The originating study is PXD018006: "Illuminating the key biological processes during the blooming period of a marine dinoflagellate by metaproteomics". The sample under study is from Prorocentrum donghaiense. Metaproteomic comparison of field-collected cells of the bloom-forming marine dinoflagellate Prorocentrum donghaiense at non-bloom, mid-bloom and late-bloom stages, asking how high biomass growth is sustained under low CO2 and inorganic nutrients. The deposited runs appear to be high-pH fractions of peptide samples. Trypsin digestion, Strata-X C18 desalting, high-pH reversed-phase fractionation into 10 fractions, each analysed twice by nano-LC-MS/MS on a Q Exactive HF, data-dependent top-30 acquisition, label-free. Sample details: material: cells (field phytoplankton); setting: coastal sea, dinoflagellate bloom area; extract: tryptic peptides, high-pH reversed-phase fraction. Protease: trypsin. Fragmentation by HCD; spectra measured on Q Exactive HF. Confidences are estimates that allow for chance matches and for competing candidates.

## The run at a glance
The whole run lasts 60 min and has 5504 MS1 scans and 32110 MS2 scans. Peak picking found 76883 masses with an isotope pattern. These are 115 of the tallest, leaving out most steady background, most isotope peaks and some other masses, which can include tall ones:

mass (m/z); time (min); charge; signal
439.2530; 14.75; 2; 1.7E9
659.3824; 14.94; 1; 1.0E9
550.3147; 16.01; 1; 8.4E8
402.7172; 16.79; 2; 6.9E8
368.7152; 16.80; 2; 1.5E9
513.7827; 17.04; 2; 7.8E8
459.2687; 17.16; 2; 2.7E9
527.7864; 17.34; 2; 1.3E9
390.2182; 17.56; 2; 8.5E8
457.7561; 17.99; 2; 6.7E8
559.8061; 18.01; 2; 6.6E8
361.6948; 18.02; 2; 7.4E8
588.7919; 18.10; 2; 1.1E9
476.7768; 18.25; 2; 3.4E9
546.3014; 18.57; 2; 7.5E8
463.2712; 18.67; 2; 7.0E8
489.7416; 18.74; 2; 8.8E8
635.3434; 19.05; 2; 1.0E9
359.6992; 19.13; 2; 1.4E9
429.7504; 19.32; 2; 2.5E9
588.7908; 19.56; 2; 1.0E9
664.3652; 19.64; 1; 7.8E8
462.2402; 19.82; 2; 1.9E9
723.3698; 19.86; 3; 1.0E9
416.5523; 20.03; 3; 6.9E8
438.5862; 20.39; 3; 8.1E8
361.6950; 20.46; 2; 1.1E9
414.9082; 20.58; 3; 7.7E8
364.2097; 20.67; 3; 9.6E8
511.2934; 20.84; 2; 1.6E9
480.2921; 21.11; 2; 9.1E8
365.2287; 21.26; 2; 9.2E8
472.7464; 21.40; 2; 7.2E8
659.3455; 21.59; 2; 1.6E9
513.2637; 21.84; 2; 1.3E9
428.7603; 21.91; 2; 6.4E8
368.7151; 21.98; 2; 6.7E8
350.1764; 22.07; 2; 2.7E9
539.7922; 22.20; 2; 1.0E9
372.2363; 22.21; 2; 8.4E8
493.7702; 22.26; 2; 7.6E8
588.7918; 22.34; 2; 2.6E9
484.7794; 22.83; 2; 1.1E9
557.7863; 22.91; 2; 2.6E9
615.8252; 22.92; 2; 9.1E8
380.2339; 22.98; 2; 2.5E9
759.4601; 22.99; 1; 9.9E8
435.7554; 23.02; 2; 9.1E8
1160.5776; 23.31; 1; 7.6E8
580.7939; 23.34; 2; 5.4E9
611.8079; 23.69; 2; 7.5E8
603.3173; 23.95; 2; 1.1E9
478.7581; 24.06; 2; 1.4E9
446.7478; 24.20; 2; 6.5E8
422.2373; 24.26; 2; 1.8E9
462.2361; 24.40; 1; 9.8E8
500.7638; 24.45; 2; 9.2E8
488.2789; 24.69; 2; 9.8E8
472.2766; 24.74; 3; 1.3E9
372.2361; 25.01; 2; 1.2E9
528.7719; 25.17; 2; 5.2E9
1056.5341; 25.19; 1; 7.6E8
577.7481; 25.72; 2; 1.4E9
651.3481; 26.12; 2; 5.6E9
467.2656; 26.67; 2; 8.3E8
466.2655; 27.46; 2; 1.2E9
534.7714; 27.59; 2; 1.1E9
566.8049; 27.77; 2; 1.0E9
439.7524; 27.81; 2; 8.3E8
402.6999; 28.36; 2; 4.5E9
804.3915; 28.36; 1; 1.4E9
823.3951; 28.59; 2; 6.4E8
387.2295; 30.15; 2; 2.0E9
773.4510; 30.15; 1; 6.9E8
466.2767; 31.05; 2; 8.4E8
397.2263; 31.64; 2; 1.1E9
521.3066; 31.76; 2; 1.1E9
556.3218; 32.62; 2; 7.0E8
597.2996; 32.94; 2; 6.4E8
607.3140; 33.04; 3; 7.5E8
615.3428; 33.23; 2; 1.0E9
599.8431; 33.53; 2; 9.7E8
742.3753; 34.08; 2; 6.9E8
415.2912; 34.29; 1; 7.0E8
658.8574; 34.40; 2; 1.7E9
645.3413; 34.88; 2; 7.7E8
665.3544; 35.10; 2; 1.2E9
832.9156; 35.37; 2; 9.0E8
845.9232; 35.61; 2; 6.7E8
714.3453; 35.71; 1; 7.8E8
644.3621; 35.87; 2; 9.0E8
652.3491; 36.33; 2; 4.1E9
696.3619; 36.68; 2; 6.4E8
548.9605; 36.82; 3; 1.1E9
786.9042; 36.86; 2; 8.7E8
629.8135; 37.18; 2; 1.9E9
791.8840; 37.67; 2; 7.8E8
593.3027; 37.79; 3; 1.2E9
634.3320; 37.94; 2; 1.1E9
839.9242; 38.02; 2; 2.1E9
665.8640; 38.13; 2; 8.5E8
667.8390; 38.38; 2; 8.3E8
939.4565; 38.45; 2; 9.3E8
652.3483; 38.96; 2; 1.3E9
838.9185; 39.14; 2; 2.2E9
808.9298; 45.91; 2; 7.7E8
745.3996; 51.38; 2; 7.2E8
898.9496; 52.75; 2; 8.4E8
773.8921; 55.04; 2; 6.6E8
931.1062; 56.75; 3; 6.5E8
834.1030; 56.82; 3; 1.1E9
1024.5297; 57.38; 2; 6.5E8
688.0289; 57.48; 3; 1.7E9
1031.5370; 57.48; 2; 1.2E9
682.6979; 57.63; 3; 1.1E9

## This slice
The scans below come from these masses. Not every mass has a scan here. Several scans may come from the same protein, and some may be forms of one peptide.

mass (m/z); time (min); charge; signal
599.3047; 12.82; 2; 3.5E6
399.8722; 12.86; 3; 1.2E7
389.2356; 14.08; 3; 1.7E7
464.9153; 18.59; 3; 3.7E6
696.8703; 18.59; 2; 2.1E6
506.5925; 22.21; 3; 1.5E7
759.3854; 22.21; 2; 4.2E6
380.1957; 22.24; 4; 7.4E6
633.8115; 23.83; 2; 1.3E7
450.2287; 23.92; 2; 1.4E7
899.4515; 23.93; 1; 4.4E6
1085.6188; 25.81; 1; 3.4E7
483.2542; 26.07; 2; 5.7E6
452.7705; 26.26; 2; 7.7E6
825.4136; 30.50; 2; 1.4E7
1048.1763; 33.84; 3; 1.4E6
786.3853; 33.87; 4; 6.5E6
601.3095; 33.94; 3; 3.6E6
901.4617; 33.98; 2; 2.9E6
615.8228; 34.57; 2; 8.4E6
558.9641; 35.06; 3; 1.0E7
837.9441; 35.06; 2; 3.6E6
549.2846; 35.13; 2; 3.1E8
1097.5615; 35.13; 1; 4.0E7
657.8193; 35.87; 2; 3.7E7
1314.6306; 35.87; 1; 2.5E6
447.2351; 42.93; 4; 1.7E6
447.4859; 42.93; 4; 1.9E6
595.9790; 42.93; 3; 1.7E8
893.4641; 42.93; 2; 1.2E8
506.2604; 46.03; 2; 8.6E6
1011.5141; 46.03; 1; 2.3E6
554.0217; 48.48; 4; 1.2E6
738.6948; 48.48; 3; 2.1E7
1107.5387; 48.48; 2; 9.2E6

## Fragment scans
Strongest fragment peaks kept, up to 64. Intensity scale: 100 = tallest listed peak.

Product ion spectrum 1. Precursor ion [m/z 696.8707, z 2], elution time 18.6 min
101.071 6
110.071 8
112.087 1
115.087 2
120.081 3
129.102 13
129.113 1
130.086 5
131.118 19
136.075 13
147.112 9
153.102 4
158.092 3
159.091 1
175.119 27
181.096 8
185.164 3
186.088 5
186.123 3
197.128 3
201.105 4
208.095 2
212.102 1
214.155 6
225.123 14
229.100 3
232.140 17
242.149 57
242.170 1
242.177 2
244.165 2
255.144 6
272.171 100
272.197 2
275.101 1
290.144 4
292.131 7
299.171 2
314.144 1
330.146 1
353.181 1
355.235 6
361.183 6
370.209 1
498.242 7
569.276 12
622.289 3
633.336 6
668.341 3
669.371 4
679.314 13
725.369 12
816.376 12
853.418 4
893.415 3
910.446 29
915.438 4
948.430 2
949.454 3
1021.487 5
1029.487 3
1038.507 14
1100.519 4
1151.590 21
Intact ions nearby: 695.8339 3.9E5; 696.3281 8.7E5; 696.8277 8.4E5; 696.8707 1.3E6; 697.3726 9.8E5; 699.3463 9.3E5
Proposed sequence: LQLQGQGVAHADR (near certain)
Protein: Uncharacterized protein (PCOR1329_LOCUS2854, A0ABN9PKM6, Prorocentrum cordatum)
Ions assigned: imm Q = 101.071 | imm H = 110.071 | imm R-NH3 = 112.087 | imm R = 129.113 | y1-NH3 = 158.092 | y1 = 175.119 | internal QG = 186.088 | a2 = 214.155 | b2-NH3 = 225.123 | b2 = 242.149 | y2 = 290.144 | internal LQG = 299.171 | internal QGQ = 314.144 | b3 = 355.235 | y3 = 361.183 | internal QLQ = 370.209 | y4 = 498.242 | y5 = 569.276 | y6 = 668.341 | y7 = 725.369 | y8 = 853.418 | y9-NH3 = 893.415 | y9 = 910.446 | y10-NH3 = 1021.487 | y10 = 1038.507 | y11 = 1151.590

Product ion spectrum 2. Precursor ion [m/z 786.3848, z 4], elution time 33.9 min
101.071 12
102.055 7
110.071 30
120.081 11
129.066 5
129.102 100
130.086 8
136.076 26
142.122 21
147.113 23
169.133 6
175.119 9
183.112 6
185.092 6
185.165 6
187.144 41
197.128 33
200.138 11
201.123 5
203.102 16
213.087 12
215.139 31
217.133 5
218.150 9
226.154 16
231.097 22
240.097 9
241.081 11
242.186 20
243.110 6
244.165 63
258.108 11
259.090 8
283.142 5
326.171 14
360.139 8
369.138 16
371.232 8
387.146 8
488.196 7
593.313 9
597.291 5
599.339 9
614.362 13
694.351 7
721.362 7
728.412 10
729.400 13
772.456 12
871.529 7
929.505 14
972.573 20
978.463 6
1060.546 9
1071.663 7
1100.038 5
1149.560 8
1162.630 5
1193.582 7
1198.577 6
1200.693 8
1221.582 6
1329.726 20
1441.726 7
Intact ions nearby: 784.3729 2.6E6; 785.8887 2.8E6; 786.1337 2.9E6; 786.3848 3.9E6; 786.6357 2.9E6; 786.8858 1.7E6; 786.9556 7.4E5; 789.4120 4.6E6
Proposed sequence: ITEEQVNQSYEHQLPFHMSIDGNAKPK as its M+2 isotope (likely) / ITEEQVN(+0.98)QSYEHQLPFHMSIDGNAKPK as its M+1 isotope (long shot)
Either deamidation, or the instrument picked a heavier isotope.
Protein: Uncharacterized protein (PCOR1329_LOCUS72574, A0ABN9X1I9, Prorocentrum cordatum)
Ions assigned (top candidate): imm Q = 101.071 | imm E = 102.055 | imm H = 110.071 | imm F = 120.081 | y1-H2O = 129.102 | y1-NH3 = 130.086 | imm Y = 136.076 | y1 = 147.113 | a2 = 187.144 | b2-H2O = 197.128 | b2 = 215.139 | y2-H2O = 226.154 | internal GNA = 243.110 | y2 = 244.165 | b3-H2O = 326.171 | internal TEE = 360.139 | internal TEEQ = 488.196 | y6 = 614.362 | y13^2 = 721.362 | y9 = 929.505 | y10 = 1060.546 | y19^2 = 1100.038 | y13 = 1441.726

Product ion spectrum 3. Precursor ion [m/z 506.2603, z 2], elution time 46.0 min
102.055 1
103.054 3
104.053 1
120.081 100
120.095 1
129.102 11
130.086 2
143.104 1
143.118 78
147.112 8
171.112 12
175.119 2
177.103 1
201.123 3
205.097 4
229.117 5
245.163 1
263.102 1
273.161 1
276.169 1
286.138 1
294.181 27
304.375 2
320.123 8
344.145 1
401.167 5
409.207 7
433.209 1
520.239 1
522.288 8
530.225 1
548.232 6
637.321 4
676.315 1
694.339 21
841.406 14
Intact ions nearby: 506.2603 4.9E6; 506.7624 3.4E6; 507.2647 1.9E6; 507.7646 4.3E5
Proposed sequence: GLFGDLDFK (near certain)
Protein: threonine synthase (PCOR1329_LOCUS73761, A0ABN9X9D0, Prorocentrum cordatum)
Ions assigned: imm F = 120.081 | y1-H2O = 129.102 | y1-NH3 = 130.086 | a2 = 143.118 | y1 = 147.112 | b2 = 171.112 | internal FG-CO = 177.103 | internal DL-CO = 201.123 | internal FG = 205.097 | internal DL = 229.117 | internal DF = 263.102 | y2-H2O = 276.169 | internal GDL = 286.138 | y2 = 294.181 | internal FGD = 320.123 | internal DLD = 344.145 | internal GDLD = 401.167 | y3 = 409.207 | internal LFGD = 433.209 | y4 = 522.288 | y5 = 637.321 | y6 = 694.339 | y7 = 841.406

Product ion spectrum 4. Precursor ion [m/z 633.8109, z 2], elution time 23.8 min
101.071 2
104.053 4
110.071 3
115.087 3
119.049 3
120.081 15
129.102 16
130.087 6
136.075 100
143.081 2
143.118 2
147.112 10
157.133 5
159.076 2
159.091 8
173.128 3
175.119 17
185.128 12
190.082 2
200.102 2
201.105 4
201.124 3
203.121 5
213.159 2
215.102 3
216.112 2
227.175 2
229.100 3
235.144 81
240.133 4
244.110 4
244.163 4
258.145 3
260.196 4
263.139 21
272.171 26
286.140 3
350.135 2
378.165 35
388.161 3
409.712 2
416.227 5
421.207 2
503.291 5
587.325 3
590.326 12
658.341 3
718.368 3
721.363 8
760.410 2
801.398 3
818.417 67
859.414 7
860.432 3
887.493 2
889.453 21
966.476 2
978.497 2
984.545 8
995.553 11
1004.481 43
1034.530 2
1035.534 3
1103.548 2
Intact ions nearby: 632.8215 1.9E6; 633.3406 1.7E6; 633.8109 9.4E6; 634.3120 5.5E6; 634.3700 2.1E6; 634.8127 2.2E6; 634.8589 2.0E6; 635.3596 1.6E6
Proposed sequence: YVDAPMSGGTIR (near certain)
Protein: 3-hydroxyisobutyrate dehydrogenase (PCOR1329_LOCUS51503, A0ABN9UTC5, Prorocentrum cordatum)
Ions assigned: imm M = 104.053 | imm Y = 136.075 | internal GT = 159.076 | y1 = 175.119 | internal PM-CO = 201.105 | internal VD = 215.102 | internal PM = 229.100 | a2 = 235.144 | b2 = 263.139 | internal VDA = 286.140 | b3 = 378.165 | y8^2 = 409.712 | y5 = 503.291 | y6 = 590.326 | y7 = 721.363 | y8 = 818.417 | y9 = 889.453 | y10 = 1004.481 | y11 = 1103.548

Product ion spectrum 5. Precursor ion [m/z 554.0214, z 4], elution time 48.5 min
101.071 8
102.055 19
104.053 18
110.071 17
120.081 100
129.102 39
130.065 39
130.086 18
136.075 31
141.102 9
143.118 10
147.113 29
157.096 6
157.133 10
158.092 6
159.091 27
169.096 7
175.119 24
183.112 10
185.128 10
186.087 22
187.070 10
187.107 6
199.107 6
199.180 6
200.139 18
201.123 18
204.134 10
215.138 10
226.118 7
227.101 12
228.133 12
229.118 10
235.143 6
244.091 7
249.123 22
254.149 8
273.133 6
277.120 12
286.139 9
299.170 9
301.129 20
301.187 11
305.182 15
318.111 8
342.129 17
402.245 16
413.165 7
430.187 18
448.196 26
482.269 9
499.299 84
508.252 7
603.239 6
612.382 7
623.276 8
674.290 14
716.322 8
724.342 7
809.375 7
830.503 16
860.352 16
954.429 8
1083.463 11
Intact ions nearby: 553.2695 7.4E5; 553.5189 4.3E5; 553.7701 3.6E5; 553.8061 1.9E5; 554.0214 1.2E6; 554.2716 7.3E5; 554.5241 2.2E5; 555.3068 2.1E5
Proposed sequence: HYFPEADPEDWTLIPAGVR (near certain)
Protein: Malate dehydrogenase (quinone) (PCOR1329_LOCUS59276, A0ABN9VLV4, Prorocentrum cordatum)
Ions assigned: imm E = 102.055 | imm H = 110.071 | imm F = 120.081 | internal GV-CO = 129.102 | imm Y = 136.075 | internal PA-CO = 141.102 | internal GV = 157.096 | y1-NH3 = 158.092 | imm W = 159.091 | internal PA = 169.096 | y1 = 175.119 | internal AD = 187.070 | internal PE-CO = 199.107 | internal TL = 215.138 | internal PAG = 226.118 | internal PE = 227.101 | internal AGV = 228.133 | b2 = 301.129 | internal DPE = 342.129 | y4 = 402.245 | internal PEAD = 413.165 | b3-H2O = 430.187 | b3 = 448.196 | y5-NH3 = 482.269 | y5 = 499.299 | y6 = 612.382 | b5 = 674.290 | b7 = 860.352

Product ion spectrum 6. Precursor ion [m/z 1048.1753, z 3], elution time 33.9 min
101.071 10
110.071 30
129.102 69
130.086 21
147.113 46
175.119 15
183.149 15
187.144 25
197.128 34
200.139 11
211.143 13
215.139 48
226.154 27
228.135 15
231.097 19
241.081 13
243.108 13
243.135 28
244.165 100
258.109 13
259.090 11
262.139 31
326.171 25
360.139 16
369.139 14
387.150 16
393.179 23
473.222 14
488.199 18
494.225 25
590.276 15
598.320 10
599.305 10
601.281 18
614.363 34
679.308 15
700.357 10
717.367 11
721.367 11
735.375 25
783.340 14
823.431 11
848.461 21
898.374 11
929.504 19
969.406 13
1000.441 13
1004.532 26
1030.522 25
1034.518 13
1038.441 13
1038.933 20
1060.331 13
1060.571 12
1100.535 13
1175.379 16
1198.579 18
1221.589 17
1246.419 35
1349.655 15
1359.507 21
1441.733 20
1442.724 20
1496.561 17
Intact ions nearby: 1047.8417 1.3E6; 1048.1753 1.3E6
Proposed sequence: ITEEQVNQSYEHQLPFHMSIDGNAKPK as its M+2 isotope (toss-up) / ITEEQVNQSYEHQ(+0.98)LPFHMSIDGNAKPK as its M+1 isotope (long shot) / ITEEQVN(+0.98)QSYEHQLPFHMSIDGNAKPK as its M+1 isotope (long shot)
Either deamidation, or the instrument picked a heavier isotope.
Protein: Uncharacterized protein (PCOR1329_LOCUS72574, A0ABN9X1I9, Prorocentrum cordatum)
Ions assigned (top candidate): imm Q = 101.071 | imm H = 110.071 | y1-H2O = 129.102 | y1-NH3 = 130.086 | y1 = 147.113 | a2 = 187.144 | b2-H2O = 197.128 | b2 = 215.139 | y2-H2O = 226.154 | internal GNA = 243.108 | y2 = 244.165 | b3-H2O = 326.171 | internal TEE = 360.139 | internal EEQ-H2O = 369.139 | internal EEQ = 387.150 | b4 = 473.222 | internal TEEQ = 488.199 | y11^2 = 599.305 | b5 = 601.281 | y6 = 614.363 | b6 = 700.357 | y13^2 = 721.367 | y9 = 929.504 | y13 = 1441.733 | y13 iso1 = 1442.724

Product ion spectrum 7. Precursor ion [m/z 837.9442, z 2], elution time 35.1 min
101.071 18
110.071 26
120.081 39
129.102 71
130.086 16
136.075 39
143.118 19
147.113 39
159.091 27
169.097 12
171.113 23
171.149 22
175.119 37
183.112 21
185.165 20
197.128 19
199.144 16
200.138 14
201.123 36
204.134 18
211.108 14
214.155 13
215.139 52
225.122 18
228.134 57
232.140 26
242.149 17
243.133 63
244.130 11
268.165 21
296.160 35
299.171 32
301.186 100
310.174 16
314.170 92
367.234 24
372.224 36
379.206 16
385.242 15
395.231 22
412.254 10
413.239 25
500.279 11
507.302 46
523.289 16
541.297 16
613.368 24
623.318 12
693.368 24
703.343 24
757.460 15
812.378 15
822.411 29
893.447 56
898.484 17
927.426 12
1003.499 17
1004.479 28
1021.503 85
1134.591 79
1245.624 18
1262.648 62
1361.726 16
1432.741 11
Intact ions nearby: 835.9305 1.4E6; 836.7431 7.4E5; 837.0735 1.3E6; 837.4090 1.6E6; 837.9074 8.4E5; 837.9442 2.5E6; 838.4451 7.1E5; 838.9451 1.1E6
Proposed sequence: ELAVQIQAEADKFGR (near certain)
Protein: a variant or close relative of RNA helicase (PCOR1329_LOCUS25899, A0ABN9S3Y9, Prorocentrum cordatum)
Ions assigned: imm Q = 101.071 | imm F = 120.081 | internal AV-CO = 143.118 | internal AV = 171.113 | y1 = 175.119 | internal VQ-CO = 200.138 | internal QI-CO = 214.155 | a2 = 215.139 | b2-H2O = 225.122 | internal VQ = 228.134 | y2 = 232.140 | internal QI = 242.149 | b2 = 243.133 | internal DK = 244.130 | b3-H2O = 296.160 | internal AVQ = 299.171 | b3 = 314.170 | y3 = 379.206 | a4 = 385.242 | b4-H2O = 395.231 | internal LAVQ = 412.254 | b4 = 413.239 | y4 = 507.302 | b5-H2O = 523.289 | b5 = 541.297 | y11-NH3^2 = 623.318 | y6 = 693.368 | y7 = 822.411 | y8 = 893.447 | y9-H2O = 1003.499 | y9-NH3 = 1004.479 | y9 = 1021.503 | y10 = 1134.591 | y11-NH3 = 1245.624 | y11 = 1262.648 | y12 = 1361.726 | y13 = 1432.741

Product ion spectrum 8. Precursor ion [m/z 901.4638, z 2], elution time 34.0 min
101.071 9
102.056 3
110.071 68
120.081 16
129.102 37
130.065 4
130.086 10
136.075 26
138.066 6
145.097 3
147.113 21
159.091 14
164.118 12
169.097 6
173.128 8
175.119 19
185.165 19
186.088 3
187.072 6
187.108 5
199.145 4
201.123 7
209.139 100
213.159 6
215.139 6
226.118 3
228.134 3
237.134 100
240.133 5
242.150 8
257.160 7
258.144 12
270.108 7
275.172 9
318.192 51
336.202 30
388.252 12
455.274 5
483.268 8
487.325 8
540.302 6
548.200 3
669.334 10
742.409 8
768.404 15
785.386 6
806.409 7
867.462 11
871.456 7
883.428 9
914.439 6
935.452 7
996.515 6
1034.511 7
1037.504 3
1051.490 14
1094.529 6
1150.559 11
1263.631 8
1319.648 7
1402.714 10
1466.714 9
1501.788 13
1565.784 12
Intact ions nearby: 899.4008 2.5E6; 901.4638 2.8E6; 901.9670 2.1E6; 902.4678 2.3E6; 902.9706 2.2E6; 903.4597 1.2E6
Proposed sequence: HVVFGEVVEGM(+15.99)DVLQK (near certain)
Protein: Peptidyl-prolyl cis-trans isomerase (PCOR1329_LOCUS76317, A0ABN9XH99, Prorocentrum cordatum)
Ions assigned: imm Q = 101.071 | imm E = 102.056 | imm H = 110.071 | imm F = 120.081 | y1-H2O = 129.102 | y1-NH3 = 130.086 | y1 = 147.113 | internal VL-CO = 185.165 | internal GE = 187.072 | internal VV = 199.145 | a2 = 209.139 | internal VL = 213.159 | b2 = 237.134 | internal LQ = 242.150 | y2-H2O = 257.160 | y2-NH3 = 258.144 | y2 = 275.172 | b3-H2O = 318.192 | b3 = 336.202 | y3 = 388.252 | a4 = 455.274 | b4 = 483.268 | y4 = 487.325 | b6 = 669.334 | y7-CH4SO = 742.409 | b7 = 768.404 | y7 = 806.409 | b8 = 867.462 | y8-CH4SO = 871.456 | y8 = 935.452 | b9 = 996.515 | y9 = 1034.511 | y12 = 1319.648 | y13-CH4SO = 1402.714 | y13 = 1466.714 | y14-CH4SO = 1501.788 | y14 = 1565.784

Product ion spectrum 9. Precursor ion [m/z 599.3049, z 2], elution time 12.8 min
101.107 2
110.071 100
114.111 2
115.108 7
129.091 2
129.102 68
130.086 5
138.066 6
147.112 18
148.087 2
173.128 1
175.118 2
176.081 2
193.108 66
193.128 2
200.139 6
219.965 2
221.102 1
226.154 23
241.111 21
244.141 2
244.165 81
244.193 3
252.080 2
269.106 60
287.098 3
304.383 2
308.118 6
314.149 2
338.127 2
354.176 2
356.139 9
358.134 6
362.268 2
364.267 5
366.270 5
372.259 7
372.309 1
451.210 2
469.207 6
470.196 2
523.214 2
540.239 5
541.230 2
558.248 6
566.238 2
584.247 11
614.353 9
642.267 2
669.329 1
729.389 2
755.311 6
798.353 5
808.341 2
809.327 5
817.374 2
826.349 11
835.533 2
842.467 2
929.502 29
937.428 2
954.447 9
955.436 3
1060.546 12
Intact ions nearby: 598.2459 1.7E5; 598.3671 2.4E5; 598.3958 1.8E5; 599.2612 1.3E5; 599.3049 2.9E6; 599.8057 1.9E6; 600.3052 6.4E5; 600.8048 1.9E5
Proposed sequence: HMSIDGNAKPK (near certain)
Protein: Uncharacterized protein (PCOR1329_LOCUS72574, A0ABN9X1I9, Prorocentrum cordatum)
Ions assigned: imm K = 101.107 | imm H = 110.071 | y1-H2O = 129.102 | y1-NH3 = 130.086 | y1 = 147.112 | internal AK = 200.139 | y2-H2O = 226.154 | a2 = 241.111 | y2 = 244.165 | b2 = 269.106 | internal DGN = 287.098 | b3-H2O = 338.127 | b3 = 356.139 | internal DGNA = 358.134 | y3 = 372.259 | b4-H2O = 451.210 | b9-NH3^2 = 469.207 | b5-H2O = 566.238 | b5 = 584.247 | y6 = 614.353 | y7 = 729.389 | b7 = 755.311 | a8 = 798.353 | b8-H2O = 808.341 | b8-NH3 = 809.327 | b8 = 826.349 | y8 = 842.467 | y9 = 929.502 | b9 = 954.447 | y10 = 1060.546

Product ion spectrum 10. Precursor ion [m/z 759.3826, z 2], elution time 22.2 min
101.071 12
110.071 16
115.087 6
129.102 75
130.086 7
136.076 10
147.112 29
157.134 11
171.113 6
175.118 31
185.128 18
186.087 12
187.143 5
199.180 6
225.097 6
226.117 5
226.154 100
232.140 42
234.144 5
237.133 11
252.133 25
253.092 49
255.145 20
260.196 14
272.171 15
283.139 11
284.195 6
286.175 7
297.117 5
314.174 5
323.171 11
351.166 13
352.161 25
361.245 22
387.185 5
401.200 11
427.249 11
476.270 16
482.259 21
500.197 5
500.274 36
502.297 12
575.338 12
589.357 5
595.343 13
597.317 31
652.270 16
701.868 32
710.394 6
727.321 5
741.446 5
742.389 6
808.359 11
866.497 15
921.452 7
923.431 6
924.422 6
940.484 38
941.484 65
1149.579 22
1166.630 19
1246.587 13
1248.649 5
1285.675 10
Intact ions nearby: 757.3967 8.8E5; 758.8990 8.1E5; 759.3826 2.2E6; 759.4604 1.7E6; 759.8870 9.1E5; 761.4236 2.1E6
Proposed sequence: DHVGQDRLPPMPR (near certain)
Protein: Uncharacterized protein (PCOR1329_LOCUS70357, A0ABN9WWL8, Prorocentrum cordatum)
Ions assigned: imm Q = 101.071 | imm H = 110.071 | y1 = 175.118 | a2 = 225.097 | b2 = 253.092 | y2-NH3 = 255.145 | y2 = 272.171 | b3 = 352.161 | y8-H2O^2 = 482.259 | y4 = 500.274 | y5 = 597.317 | b6 = 652.270 | y12^2 = 701.868 | y6 = 710.394 | b7 = 808.359 | y7 = 866.497 | b8 = 921.452 | y10-NH3 = 1149.579 | y10 = 1166.630 | b11 = 1246.587 | y11-NH3 = 1248.649

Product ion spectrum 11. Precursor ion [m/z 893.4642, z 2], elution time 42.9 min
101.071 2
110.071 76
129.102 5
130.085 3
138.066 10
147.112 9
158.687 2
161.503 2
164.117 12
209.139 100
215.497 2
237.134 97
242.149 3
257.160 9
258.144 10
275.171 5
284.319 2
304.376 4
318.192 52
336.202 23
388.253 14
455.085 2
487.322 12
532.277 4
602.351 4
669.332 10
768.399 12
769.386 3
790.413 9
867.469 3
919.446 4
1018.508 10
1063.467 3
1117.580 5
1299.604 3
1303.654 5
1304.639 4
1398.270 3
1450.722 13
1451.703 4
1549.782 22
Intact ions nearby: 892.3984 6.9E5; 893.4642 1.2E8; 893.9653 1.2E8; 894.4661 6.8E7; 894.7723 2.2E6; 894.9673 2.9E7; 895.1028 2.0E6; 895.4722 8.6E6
Relative to scan 8, the neutral mass is about 16.00 Da lighter. The peaks in common include that scan's b3, b6, b7, b8, y1, y2, y3 and y4. Moved by the same mass: scan 8's y7 to 790.413, y8 to 919.446, y9 to 1018.508, y12 to 1303.654, y13 to 1450.722.
Proposed sequence: HVVFGEVVEGMDVLQK (near certain)
Protein: Peptidyl-prolyl cis-trans isomerase (PCOR1329_LOCUS76317, A0ABN9XH99, Prorocentrum cordatum)
Ions assigned: imm Q = 101.071 | imm H = 110.071 | y1-H2O = 129.102 | y1-NH3 = 130.085 | y1 = 147.112 | a2 = 209.139 | b2 = 237.134 | internal LQ = 242.149 | y2-H2O = 257.160 | y2-NH3 = 258.144 | y2 = 275.171 | b3-H2O = 318.192 | b3 = 336.202 | y3 = 388.253 | y4 = 487.322 | y5 = 602.351 | b6 = 669.332 | b7 = 768.399 | y7 = 790.413 | b8 = 867.469 | y8 = 919.446 | y9 = 1018.508 | y10 = 1117.580 | b12 = 1299.604 | y12 = 1303.654 | y13 = 1450.722 | y14 = 1549.782

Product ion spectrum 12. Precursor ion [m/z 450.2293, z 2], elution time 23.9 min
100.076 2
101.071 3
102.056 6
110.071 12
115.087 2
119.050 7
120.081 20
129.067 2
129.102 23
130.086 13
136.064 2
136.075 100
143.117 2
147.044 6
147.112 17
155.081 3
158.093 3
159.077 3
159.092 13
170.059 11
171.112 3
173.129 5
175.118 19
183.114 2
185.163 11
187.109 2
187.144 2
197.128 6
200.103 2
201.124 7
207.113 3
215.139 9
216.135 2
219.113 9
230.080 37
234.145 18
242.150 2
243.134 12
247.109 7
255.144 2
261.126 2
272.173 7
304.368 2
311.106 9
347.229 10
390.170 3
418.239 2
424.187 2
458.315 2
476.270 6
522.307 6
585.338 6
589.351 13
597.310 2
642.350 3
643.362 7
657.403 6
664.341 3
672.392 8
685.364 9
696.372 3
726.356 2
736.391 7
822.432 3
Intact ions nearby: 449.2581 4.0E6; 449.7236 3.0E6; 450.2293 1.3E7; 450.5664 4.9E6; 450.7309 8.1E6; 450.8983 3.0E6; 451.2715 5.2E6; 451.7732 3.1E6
Proposed sequence: YM(+15.99)IELSK (near certain)
Protein: fructose-bisphosphatase (PCOR1329_LOCUS15409, A0ABN9QWS0, Prorocentrum cordatum)
Ions assigned: imm E = 102.056 | y1-H2O = 129.102 | y1-NH3 = 130.086 | imm Y = 136.075 | y1 = 147.112 | y2-H2O = 216.135 | y2 = 234.145 | b2-CH4SO = 247.109 | b2 = 311.106 | y3 = 347.229 | internal M(+15.99)IE = 390.170 | b3 = 424.187 | y4 = 476.270 | y5 = 589.351 | y6-CH4SO = 672.392 | y6 = 736.391

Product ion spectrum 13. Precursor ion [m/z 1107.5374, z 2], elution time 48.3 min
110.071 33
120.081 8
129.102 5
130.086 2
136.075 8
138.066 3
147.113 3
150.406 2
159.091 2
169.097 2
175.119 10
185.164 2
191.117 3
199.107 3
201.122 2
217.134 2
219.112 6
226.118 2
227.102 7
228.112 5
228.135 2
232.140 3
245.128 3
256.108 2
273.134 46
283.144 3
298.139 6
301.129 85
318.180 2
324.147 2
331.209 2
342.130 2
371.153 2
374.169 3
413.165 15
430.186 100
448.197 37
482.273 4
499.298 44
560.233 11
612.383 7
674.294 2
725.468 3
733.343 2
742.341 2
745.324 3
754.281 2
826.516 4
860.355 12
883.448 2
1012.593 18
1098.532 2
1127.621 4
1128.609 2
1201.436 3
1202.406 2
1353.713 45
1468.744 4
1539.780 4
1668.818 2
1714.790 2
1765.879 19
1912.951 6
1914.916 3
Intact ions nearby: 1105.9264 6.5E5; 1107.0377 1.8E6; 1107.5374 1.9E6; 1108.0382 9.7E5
Proposed sequence: HYFPEADPEDWTLIPAGVR as its M+1 isotope (near certain)
Protein: Malate dehydrogenase (quinone) (PCOR1329_LOCUS59276, A0ABN9VLV4, Prorocentrum cordatum)
Ions assigned: imm H = 110.071 | imm F = 120.081 | imm Y = 136.075 | imm W = 159.091 | internal PA = 169.097 | y1 = 175.119 | internal PE-CO = 199.107 | internal FP-CO = 217.134 | internal PAG = 226.118 | internal PE = 227.102 | internal AGV = 228.135 | internal FP = 245.128 | a2 = 273.134 | internal PEA = 298.139 | b2 = 301.129 | y3 = 331.209 | internal DPE = 342.130 | internal FPE = 374.169 | internal PEAD = 413.165 | b3-H2O = 430.186 | b3 = 448.197 | y5-NH3 = 482.273 | y5 = 499.298 | y6 = 612.383 | b5 = 674.294 | y7 = 725.468 | internal PEDWTL = 742.341 | b6 = 745.324 | y8 = 826.516 | b7 = 860.355 | y16^2 = 883.448 | y9 = 1012.593 | p-NH3^2 = 1098.532 | y10 = 1127.621 | y12 = 1353.713 | y13 = 1468.744 | y14 = 1539.780 | y15 = 1668.818 | b14 = 1714.790 | y16 = 1765.879 | y17 = 1912.951

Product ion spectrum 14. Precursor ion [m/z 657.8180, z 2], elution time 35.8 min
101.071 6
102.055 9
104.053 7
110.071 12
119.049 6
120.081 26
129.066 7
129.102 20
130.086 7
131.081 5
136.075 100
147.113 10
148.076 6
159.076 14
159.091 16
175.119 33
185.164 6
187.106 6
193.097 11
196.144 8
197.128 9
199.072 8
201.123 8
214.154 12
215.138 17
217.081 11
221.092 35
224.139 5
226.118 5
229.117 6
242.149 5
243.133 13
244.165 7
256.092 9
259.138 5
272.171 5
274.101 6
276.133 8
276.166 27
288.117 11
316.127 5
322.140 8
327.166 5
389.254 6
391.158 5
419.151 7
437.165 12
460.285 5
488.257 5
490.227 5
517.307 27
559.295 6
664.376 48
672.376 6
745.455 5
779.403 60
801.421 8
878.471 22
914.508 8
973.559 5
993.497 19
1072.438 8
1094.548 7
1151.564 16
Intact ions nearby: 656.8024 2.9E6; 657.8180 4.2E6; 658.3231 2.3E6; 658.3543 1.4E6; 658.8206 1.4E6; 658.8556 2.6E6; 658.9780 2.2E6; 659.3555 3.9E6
Proposed sequence: YGTDVDFGALTR (near certain)
Protein: Malate dehydrogenase (quinone) (PCOR1329_LOCUS59276, A0ABN9VLV4, Prorocentrum cordatum)
Ions assigned: internal GA-CO = 101.071 | imm F = 120.081 | internal GA = 129.066 | internal GT-CO = 131.081 | imm Y = 136.075 | internal GT = 159.076 | y1 = 175.119 | a2 = 193.097 | internal LT-H2O = 197.128 | internal TD-H2O = 199.072 | internal LT = 215.138 | internal TD = 217.081 | b2 = 221.092 | internal GAL = 242.149 | internal GTD-H2O = 256.092 | y2-NH3 = 259.138 | internal GTD = 274.101 | internal FGA = 276.133 | y2 = 276.166 | b3 = 322.140 | y3 = 389.254 | internal DFGA = 391.158 | b4-H2O = 419.151 | b4 = 437.165 | y4 = 460.285 | y5 = 517.307 | y6 = 664.376 | y7 = 779.403 | y8 = 878.471 | y9 = 993.497 | y10 = 1094.548 | y11 = 1151.564

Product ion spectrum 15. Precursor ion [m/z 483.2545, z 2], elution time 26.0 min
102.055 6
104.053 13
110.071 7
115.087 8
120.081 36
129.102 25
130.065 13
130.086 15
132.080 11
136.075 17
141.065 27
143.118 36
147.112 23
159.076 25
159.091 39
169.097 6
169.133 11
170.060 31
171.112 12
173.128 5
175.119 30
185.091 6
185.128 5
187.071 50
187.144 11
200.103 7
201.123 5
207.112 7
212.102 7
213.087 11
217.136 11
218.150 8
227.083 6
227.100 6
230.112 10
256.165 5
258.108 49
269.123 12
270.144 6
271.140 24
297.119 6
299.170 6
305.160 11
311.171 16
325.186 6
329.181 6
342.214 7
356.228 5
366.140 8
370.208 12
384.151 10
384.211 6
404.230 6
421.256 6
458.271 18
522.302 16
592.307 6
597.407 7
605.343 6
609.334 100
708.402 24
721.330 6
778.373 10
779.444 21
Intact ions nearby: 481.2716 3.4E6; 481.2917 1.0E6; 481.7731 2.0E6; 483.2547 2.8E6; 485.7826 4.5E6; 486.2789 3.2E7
Proposed sequence: ADAVSTVFR (near certain)
Protein: PUB domain-containing protein (PCOR1329_LOCUS16412, A0ABN9R4N2, Prorocentrum cordatum)
Ions assigned: imm F = 120.081 | internal AV-CO = 143.118 | a2 = 159.076 | internal AV = 171.112 | internal TV-CO = 173.128 | y1 = 175.119 | b2 = 187.071 | internal TV = 201.123 | a3 = 230.112 | b3 = 258.108 | y2-NH3 = 305.160 | y3-NH3 = 404.230 | y3 = 421.256 | y4 = 522.302 | y5-NH3 = 592.307 | y5 = 609.334 | y6 = 708.402 | y7 = 779.444

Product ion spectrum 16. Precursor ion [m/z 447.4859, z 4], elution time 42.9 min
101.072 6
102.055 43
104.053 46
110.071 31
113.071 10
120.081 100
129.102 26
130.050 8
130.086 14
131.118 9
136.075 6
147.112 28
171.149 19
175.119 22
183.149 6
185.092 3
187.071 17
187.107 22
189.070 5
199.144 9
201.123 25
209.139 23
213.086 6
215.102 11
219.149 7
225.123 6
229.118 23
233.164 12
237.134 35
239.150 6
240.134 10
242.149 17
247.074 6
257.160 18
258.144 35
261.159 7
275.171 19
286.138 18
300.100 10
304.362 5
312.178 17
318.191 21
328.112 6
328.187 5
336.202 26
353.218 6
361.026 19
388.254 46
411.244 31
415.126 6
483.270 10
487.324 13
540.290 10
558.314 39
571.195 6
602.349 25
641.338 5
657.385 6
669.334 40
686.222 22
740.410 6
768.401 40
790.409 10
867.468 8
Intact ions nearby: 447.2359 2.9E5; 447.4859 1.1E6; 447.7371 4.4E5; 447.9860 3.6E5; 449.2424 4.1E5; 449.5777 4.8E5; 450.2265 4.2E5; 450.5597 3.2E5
Proposed sequence: HVVFGEVVEGMDVLQK as its M+1 isotope (near certain)
Protein: Peptidyl-prolyl cis-trans isomerase (PCOR1329_LOCUS76317, A0ABN9XH99, Prorocentrum cordatum)
Ions assigned: imm Q = 101.072 | imm E = 102.055 | imm M = 104.053 | imm H = 110.071 | imm F = 120.081 | y1-H2O = 129.102 | y1-NH3 = 130.086 | y1 = 147.112 | internal VV-CO = 171.149 | internal GE = 187.071 | internal DV-CO = 187.107 | internal GM = 189.070 | internal VV = 199.144 | internal EV-CO = 201.123 | a2 = 209.139 | internal DV = 215.102 | internal EV = 229.118 | b2 = 237.134 | internal LQ = 242.149 | internal MD = 247.074 | y2-H2O = 257.160 | y2-NH3 = 258.144 | y2 = 275.171 | internal GEV = 286.138 | b3-H2O = 318.191 | internal EVV = 328.187 | b3 = 336.202 | y3 = 388.254 | b4 = 483.270 | y4 = 487.324 | b5 = 540.290 | y5 = 602.349 | a6 = 641.338 | b6 = 669.334 | a7 = 740.410 | b7 = 768.401 | y7 = 790.409 | b8 = 867.468

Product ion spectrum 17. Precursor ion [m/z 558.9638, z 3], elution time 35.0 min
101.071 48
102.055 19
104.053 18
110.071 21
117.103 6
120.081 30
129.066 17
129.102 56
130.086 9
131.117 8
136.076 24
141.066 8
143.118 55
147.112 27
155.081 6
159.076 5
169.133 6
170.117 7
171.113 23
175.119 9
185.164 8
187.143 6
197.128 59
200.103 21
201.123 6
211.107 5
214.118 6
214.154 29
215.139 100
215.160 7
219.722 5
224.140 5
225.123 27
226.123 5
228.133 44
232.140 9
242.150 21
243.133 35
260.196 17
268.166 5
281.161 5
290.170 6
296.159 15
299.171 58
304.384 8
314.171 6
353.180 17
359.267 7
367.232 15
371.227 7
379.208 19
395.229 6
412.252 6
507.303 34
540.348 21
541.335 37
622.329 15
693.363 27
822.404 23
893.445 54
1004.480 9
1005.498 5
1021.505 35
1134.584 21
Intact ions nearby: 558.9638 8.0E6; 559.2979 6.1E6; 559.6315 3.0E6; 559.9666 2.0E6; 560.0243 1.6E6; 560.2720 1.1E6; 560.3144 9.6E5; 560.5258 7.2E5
Same neutral mass as scan 7, at another charge and at about the same time. Recurring here: scan 7's y2, y3, y4, y6, y7, y8, y9 and y10.
Proposed sequence: ELAVQIQAEADKFGR (near certain)
Protein: a variant or close relative of RNA helicase (PCOR1329_LOCUS25899, A0ABN9S3Y9, Prorocentrum cordatum)
Ions assigned: imm Q = 101.071 | a1 = 102.055 | imm F = 120.081 | y1 = 175.119 | a2 = 215.139 | b2-H2O = 225.123 | y2 = 232.140 | b2 = 243.133 | b3-H2O = 296.159 | internal AVQ = 299.171 | b3 = 314.171 | y3 = 379.208 | b4-H2O = 395.229 | internal LAVQ = 412.252 | y4 = 507.303 | y5 = 622.329 | y6 = 693.363 | y7 = 822.404 | y8 = 893.445 | y9-NH3 = 1004.480 | y9 = 1021.505 | y10 = 1134.584

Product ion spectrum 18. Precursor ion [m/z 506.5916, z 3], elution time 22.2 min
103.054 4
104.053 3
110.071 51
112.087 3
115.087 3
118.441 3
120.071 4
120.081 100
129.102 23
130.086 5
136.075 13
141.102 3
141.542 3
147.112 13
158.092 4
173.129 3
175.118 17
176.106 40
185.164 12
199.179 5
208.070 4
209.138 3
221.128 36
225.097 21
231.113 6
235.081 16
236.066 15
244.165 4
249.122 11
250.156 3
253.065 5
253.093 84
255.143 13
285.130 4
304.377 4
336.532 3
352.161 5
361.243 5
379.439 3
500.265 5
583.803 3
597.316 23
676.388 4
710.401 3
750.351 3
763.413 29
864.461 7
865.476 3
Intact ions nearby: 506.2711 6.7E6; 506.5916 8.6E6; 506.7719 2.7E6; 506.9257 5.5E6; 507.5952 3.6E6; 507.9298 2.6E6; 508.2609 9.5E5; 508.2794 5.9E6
The same neutral mass as scan 10, in a different charge state and at about the same time. Shared peaks include that scan's b2, b3, y1, y4, y5 and y6.
Proposed sequence: DHVGQDRLPPMPR (near certain)
Protein: Uncharacterized protein (PCOR1329_LOCUS70357, A0ABN9WWL8, Prorocentrum cordatum)
Ions assigned: imm M = 104.053 | imm H = 110.071 | imm R-NH3 = 112.087 | y1-NH3 = 158.092 | y1 = 175.118 | a2 = 225.097 | b2-H2O = 235.081 | b2 = 253.093 | y2-NH3 = 255.143 | b3 = 352.161 | y4 = 500.265 | y10^2 = 583.803 | y5 = 597.316 | y6 = 710.401

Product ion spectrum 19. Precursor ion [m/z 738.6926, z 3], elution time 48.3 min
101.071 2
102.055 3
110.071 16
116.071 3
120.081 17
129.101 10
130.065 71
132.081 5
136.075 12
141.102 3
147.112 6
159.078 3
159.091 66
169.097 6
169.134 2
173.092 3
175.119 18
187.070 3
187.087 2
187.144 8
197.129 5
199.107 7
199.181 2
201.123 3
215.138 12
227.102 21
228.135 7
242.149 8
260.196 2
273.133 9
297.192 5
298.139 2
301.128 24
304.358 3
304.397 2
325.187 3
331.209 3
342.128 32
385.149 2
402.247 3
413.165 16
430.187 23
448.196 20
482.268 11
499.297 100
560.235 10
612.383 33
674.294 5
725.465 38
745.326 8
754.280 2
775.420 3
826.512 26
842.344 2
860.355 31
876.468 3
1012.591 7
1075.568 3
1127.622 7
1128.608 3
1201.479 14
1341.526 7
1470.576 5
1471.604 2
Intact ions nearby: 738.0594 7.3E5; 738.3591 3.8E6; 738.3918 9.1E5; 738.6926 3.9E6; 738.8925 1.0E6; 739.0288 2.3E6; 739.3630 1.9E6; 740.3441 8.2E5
Proposed sequence: HYFPEADPEDWTLIPAGVR as its M+1 isotope (near certain)
Protein: Malate dehydrogenase (quinone) (PCOR1329_LOCUS59276, A0ABN9VLV4, Prorocentrum cordatum)
Ions assigned: imm E = 102.055 | imm H = 110.071 | imm F = 120.081 | imm Y = 136.075 | internal PA-CO = 141.102 | internal AD-CO = 159.078 | imm W = 159.091 | internal PA = 169.097 | y1 = 175.119 | internal AD = 187.070 | internal TL-CO = 187.144 | internal TL-H2O = 197.129 | internal PE-CO = 199.107 | internal TL = 215.138 | internal PE = 227.102 | internal AGV = 228.135 | b4^2 = 273.133 | internal PEA = 298.139 | b2 = 301.128 | internal PAGV = 325.187 | y3 = 331.209 | internal DPE = 342.128 | y4 = 402.247 | internal PEAD = 413.165 | b3-H2O = 430.187 | b3 = 448.196 | y5-NH3 = 482.268 | y5 = 499.297 | y6 = 612.383 | b5 = 674.294 | y7 = 725.465 | b6 = 745.326 | y8 = 826.512 | b7-H2O = 842.344 | b7 = 860.355 | y9 = 1012.591 | y10 = 1127.622 | b10 = 1201.479

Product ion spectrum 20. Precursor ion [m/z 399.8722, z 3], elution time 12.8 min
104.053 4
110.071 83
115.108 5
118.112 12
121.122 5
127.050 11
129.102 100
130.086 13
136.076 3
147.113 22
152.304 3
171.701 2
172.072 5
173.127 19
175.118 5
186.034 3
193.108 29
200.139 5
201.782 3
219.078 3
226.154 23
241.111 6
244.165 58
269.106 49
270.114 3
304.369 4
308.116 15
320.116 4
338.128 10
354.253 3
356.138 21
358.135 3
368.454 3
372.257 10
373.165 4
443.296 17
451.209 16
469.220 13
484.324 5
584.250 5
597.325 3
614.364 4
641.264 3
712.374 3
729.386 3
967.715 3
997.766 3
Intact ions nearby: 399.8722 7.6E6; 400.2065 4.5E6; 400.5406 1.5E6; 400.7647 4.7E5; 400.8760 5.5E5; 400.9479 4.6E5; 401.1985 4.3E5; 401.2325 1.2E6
The same neutral mass as scan 9, at another charge and at about the same time. Shared peaks include scan 9's b2, b3, b5, y1, y2, y3, y6 and y7.
Proposed sequence: HMSIDGNAKPK (near certain)
Protein: Uncharacterized protein (PCOR1329_LOCUS72574, A0ABN9X1I9, Prorocentrum cordatum)
Ions assigned: imm M = 104.053 | imm H = 110.071 | y1-H2O = 129.102 | y1-NH3 = 130.086 | y1 = 147.113 | internal GN = 172.072 | internal AK = 200.139 | internal MS = 219.078 | y2-H2O = 226.154 | a2 = 241.111 | y2 = 244.165 | b2 = 269.106 | b3-H2O = 338.128 | b3 = 356.138 | internal DGNA = 358.135 | y3 = 372.257 | y4 = 443.296 | b4-H2O = 451.209 | b4 = 469.220 | b5 = 584.250 | y6 = 614.364 | b6 = 641.264 | y7 = 729.386

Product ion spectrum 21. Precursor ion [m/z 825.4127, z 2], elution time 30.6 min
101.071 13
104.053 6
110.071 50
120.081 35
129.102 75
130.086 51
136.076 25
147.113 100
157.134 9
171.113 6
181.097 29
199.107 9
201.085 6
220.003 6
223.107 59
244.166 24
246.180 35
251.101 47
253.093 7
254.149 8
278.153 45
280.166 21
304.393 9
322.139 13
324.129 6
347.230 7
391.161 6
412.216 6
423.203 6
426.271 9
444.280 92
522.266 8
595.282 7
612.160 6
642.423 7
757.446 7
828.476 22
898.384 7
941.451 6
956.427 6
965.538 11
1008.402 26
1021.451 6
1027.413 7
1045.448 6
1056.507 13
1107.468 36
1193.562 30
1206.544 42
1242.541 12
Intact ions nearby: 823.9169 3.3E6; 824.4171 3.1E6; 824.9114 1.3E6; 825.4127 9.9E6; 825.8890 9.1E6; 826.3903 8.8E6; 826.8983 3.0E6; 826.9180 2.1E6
Proposed sequence: SYASFEHADVVPTVK (near certain)
Protein: threonine synthase (PCOR1329_LOCUS73761, A0ABN9X9D0, Prorocentrum cordatum)
Ions assigned: imm H = 110.071 | imm F = 120.081 | y1-H2O = 129.102 | y1-NH3 = 130.086 | imm Y = 136.076 | y1 = 147.113 | internal PT-CO = 171.113 | internal PT-H2O = 181.097 | internal PT = 199.107 | a2 = 223.107 | y2 = 246.180 | b2 = 251.101 | b3 = 322.139 | internal HAD = 324.129 | y3 = 347.230 | b4-H2O = 391.161 | y4-H2O = 426.271 | y4 = 444.280 | y6 = 642.423 | y7 = 757.446 | y8 = 828.476 | y9 = 965.538 | b9 = 1008.402 | b10 = 1107.468 | b11 = 1206.544

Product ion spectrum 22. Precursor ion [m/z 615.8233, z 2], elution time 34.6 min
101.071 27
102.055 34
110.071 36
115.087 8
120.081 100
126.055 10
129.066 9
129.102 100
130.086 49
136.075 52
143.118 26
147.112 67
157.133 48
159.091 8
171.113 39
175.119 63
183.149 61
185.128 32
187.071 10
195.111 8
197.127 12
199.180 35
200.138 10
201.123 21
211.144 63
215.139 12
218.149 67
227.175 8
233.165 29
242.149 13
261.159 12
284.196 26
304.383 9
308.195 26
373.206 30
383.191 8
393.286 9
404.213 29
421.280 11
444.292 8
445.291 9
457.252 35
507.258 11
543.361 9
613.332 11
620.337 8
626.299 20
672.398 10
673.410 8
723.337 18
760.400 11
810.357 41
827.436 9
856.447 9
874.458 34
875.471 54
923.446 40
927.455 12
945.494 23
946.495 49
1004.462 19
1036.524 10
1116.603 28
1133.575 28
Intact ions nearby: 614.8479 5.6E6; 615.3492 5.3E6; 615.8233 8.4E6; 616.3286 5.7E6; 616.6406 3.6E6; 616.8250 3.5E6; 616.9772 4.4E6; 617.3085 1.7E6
Proposed sequence: PPLLSGFDGEAK (near certain)
Protein: Uncharacterized protein (PCOR1329_LOCUS72770, A0ABN9X2D2, Prorocentrum cordatum)
Ions assigned: imm E = 102.055 | imm F = 120.081 | y1-H2O = 129.102 | y1-NH3 = 130.086 | y1 = 147.112 | b2 = 195.111 | y2-H2O = 200.138 | y2-NH3 = 201.123 | y2 = 218.149 | b3 = 308.195 | a4 = 393.286 | y4 = 404.213 | b4 = 421.280 | y7 = 723.337 | y8 = 810.357 | b8 = 827.436 | y9 = 923.446 | y10 = 1036.524 | y11 = 1133.575

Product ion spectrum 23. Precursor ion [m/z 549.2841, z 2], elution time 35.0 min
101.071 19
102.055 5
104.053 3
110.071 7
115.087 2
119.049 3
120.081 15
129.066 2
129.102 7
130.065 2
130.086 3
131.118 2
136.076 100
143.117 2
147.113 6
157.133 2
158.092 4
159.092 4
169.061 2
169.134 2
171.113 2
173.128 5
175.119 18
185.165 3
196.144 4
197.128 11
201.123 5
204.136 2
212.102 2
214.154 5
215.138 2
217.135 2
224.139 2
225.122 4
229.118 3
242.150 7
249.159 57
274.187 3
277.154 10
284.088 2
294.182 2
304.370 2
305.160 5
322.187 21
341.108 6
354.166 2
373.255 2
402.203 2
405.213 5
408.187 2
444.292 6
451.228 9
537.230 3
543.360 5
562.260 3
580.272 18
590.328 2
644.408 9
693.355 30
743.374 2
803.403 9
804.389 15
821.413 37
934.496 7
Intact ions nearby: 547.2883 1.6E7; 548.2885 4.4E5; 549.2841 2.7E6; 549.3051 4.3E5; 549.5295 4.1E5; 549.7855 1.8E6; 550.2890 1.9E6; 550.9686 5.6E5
Proposed sequence: YLQIEEFR (near certain)
Protein: Uncharacterized protein (PCOR1329_LOCUS72574, A0ABN9X1I9, Prorocentrum cordatum)
Ions assigned: imm Q = 101.071 | imm E = 102.055 | imm F = 120.081 | imm Y = 136.076 | y1-NH3 = 158.092 | y1 = 175.119 | internal LQ-CO = 214.154 | internal LQ = 242.150 | a2 = 249.159 | b2 = 277.154 | y2-NH3 = 305.160 | y2 = 322.187 | y6-H2O^2 = 402.203 | b3 = 405.213 | y3 = 451.228 | y4-H2O = 562.260 | y4 = 580.272 | y5 = 693.355 | y6-H2O = 803.403 | y6-NH3 = 804.389 | y6 = 821.413 | y7 = 934.496

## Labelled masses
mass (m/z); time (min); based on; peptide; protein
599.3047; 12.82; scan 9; HMSIDGNAKPK; Uncharacterized protein (A0ABN9X1I9)
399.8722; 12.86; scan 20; HMSIDGNAKPK; Uncharacterized protein (A0ABN9X1I9)
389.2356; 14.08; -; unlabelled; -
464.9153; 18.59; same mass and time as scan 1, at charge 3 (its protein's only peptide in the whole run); LQLQGQGVAHADR; Uncharacterized protein (A0ABN9PKM6) (rests on one peptide)
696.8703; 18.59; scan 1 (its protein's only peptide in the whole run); LQLQGQGVAHADR; Uncharacterized protein (A0ABN9PKM6) (rests on one peptide)
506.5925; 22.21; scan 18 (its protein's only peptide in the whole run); DHVGQDRLPPMPR; Uncharacterized protein (A0ABN9WWL8) (rests on one peptide)
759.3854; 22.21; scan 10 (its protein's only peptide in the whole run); DHVGQDRLPPMPR; Uncharacterized protein (A0ABN9WWL8) (rests on one peptide)
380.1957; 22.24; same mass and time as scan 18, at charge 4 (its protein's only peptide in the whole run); DHVGQDRLPPMPR; Uncharacterized protein (A0ABN9WWL8) (rests on one peptide)
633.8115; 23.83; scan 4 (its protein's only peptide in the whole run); YVDAPMSGGTIR; 3-hydroxyisobutyrate dehydrogenase (A0ABN9UTC5) (rests on one peptide)
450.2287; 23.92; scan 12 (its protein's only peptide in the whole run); YM(+15.99)IELSK; fructose-bisphosphatase (A0ABN9QWS0) (rests on one peptide)
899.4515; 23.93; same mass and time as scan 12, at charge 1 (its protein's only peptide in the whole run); YM(+15.99)IELSK; fructose-bisphosphatase (A0ABN9QWS0) (rests on one peptide)
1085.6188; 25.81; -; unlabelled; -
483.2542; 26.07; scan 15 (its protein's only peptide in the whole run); ADAVSTVFR; PUB domain-containing protein (A0ABN9R4N2) (rests on one peptide)
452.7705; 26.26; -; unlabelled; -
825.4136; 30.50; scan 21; SYASFEHADVVPTVK; threonine synthase (A0ABN9X9D0)
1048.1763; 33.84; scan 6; ITEEQVNQSYEHQLPFHMSIDGNAKPK as its M+2 isotope (uncertain); Uncharacterized protein (A0ABN9X1I9)
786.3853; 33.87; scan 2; ITEEQVNQSYEHQLPFHMSIDGNAKPK as its M+2 isotope (uncertain); Uncharacterized protein (A0ABN9X1I9)
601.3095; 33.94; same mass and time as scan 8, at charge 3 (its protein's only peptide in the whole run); HVVFGEVVEGM(+15.99)DVLQK; Peptidyl-prolyl cis-trans isomerase (A0ABN9XH99) (rests on one peptide)
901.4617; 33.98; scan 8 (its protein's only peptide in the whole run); HVVFGEVVEGM(+15.99)DVLQK; Peptidyl-prolyl cis-trans isomerase (A0ABN9XH99) (rests on one peptide)
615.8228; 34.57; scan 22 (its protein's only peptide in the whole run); PPLLSGFDGEAK; Uncharacterized protein (A0ABN9X2D2) (rests on one peptide)
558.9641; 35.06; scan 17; ELAVQIQAEADKFGR; a variant or close relative of RNA helicase (A0ABN9S3Y9)
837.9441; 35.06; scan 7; ELAVQIQAEADKFGR; a variant or close relative of RNA helicase (A0ABN9S3Y9)
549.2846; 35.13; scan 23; YLQIEEFR; Uncharacterized protein (A0ABN9X1I9)
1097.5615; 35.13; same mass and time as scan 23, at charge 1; YLQIEEFR; Uncharacterized protein (A0ABN9X1I9)
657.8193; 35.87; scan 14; YGTDVDFGALTR; Malate dehydrogenase (quinone) (A0ABN9VLV4)
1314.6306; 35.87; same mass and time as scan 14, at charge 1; YGTDVDFGALTR; Malate dehydrogenase (quinone) (A0ABN9VLV4)
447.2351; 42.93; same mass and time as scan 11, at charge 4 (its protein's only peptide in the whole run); HVVFGEVVEGMDVLQK; Peptidyl-prolyl cis-trans isomerase (A0ABN9XH99) (rests on one peptide)
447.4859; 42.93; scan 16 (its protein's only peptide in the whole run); HVVFGEVVEGMDVLQK as its M+1 isotope; Peptidyl-prolyl cis-trans isomerase (A0ABN9XH99) (rests on one peptide)
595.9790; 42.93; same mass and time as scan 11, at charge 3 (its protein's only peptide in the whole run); HVVFGEVVEGMDVLQK; Peptidyl-prolyl cis-trans isomerase (A0ABN9XH99) (rests on one peptide)
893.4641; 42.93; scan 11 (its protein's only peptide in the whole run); HVVFGEVVEGMDVLQK; Peptidyl-prolyl cis-trans isomerase (A0ABN9XH99) (rests on one peptide)
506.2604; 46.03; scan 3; GLFGDLDFK; threonine synthase (A0ABN9X9D0)
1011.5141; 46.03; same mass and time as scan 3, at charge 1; GLFGDLDFK; threonine synthase (A0ABN9X9D0)
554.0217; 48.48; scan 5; HYFPEADPEDWTLIPAGVR; Malate dehydrogenase (quinone) (A0ABN9VLV4)
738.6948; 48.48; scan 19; HYFPEADPEDWTLIPAGVR as its M+1 isotope; Malate dehydrogenase (quinone) (A0ABN9VLV4)
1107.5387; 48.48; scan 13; HYFPEADPEDWTLIPAGVR as its M+1 isotope; Malate dehydrogenase (quinone) (A0ABN9VLV4)

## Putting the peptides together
- Scans 2, 6, 9, 20 and 23: 3 peptides of Uncharacterized protein (PCOR1329_LOCUS72574, A0ABN9X1I9, Prorocentrum cordatum). These scans cover residues 32-58 and 110-117 of its 179 residues.
- Scans 3 and 21: 2 peptides of threonine synthase (PCOR1329_LOCUS73761, A0ABN9X9D0, Prorocentrum cordatum). These scans cover residues 86-100 and 209-217 of its 254 residues.
- Scans 5, 13, 14 and 19: 2 peptides of Malate dehydrogenase (quinone) (PCOR1329_LOCUS59276, A0ABN9VLV4, Prorocentrum cordatum). These scans cover residues 97-108 and 298-316 of its 383 residues.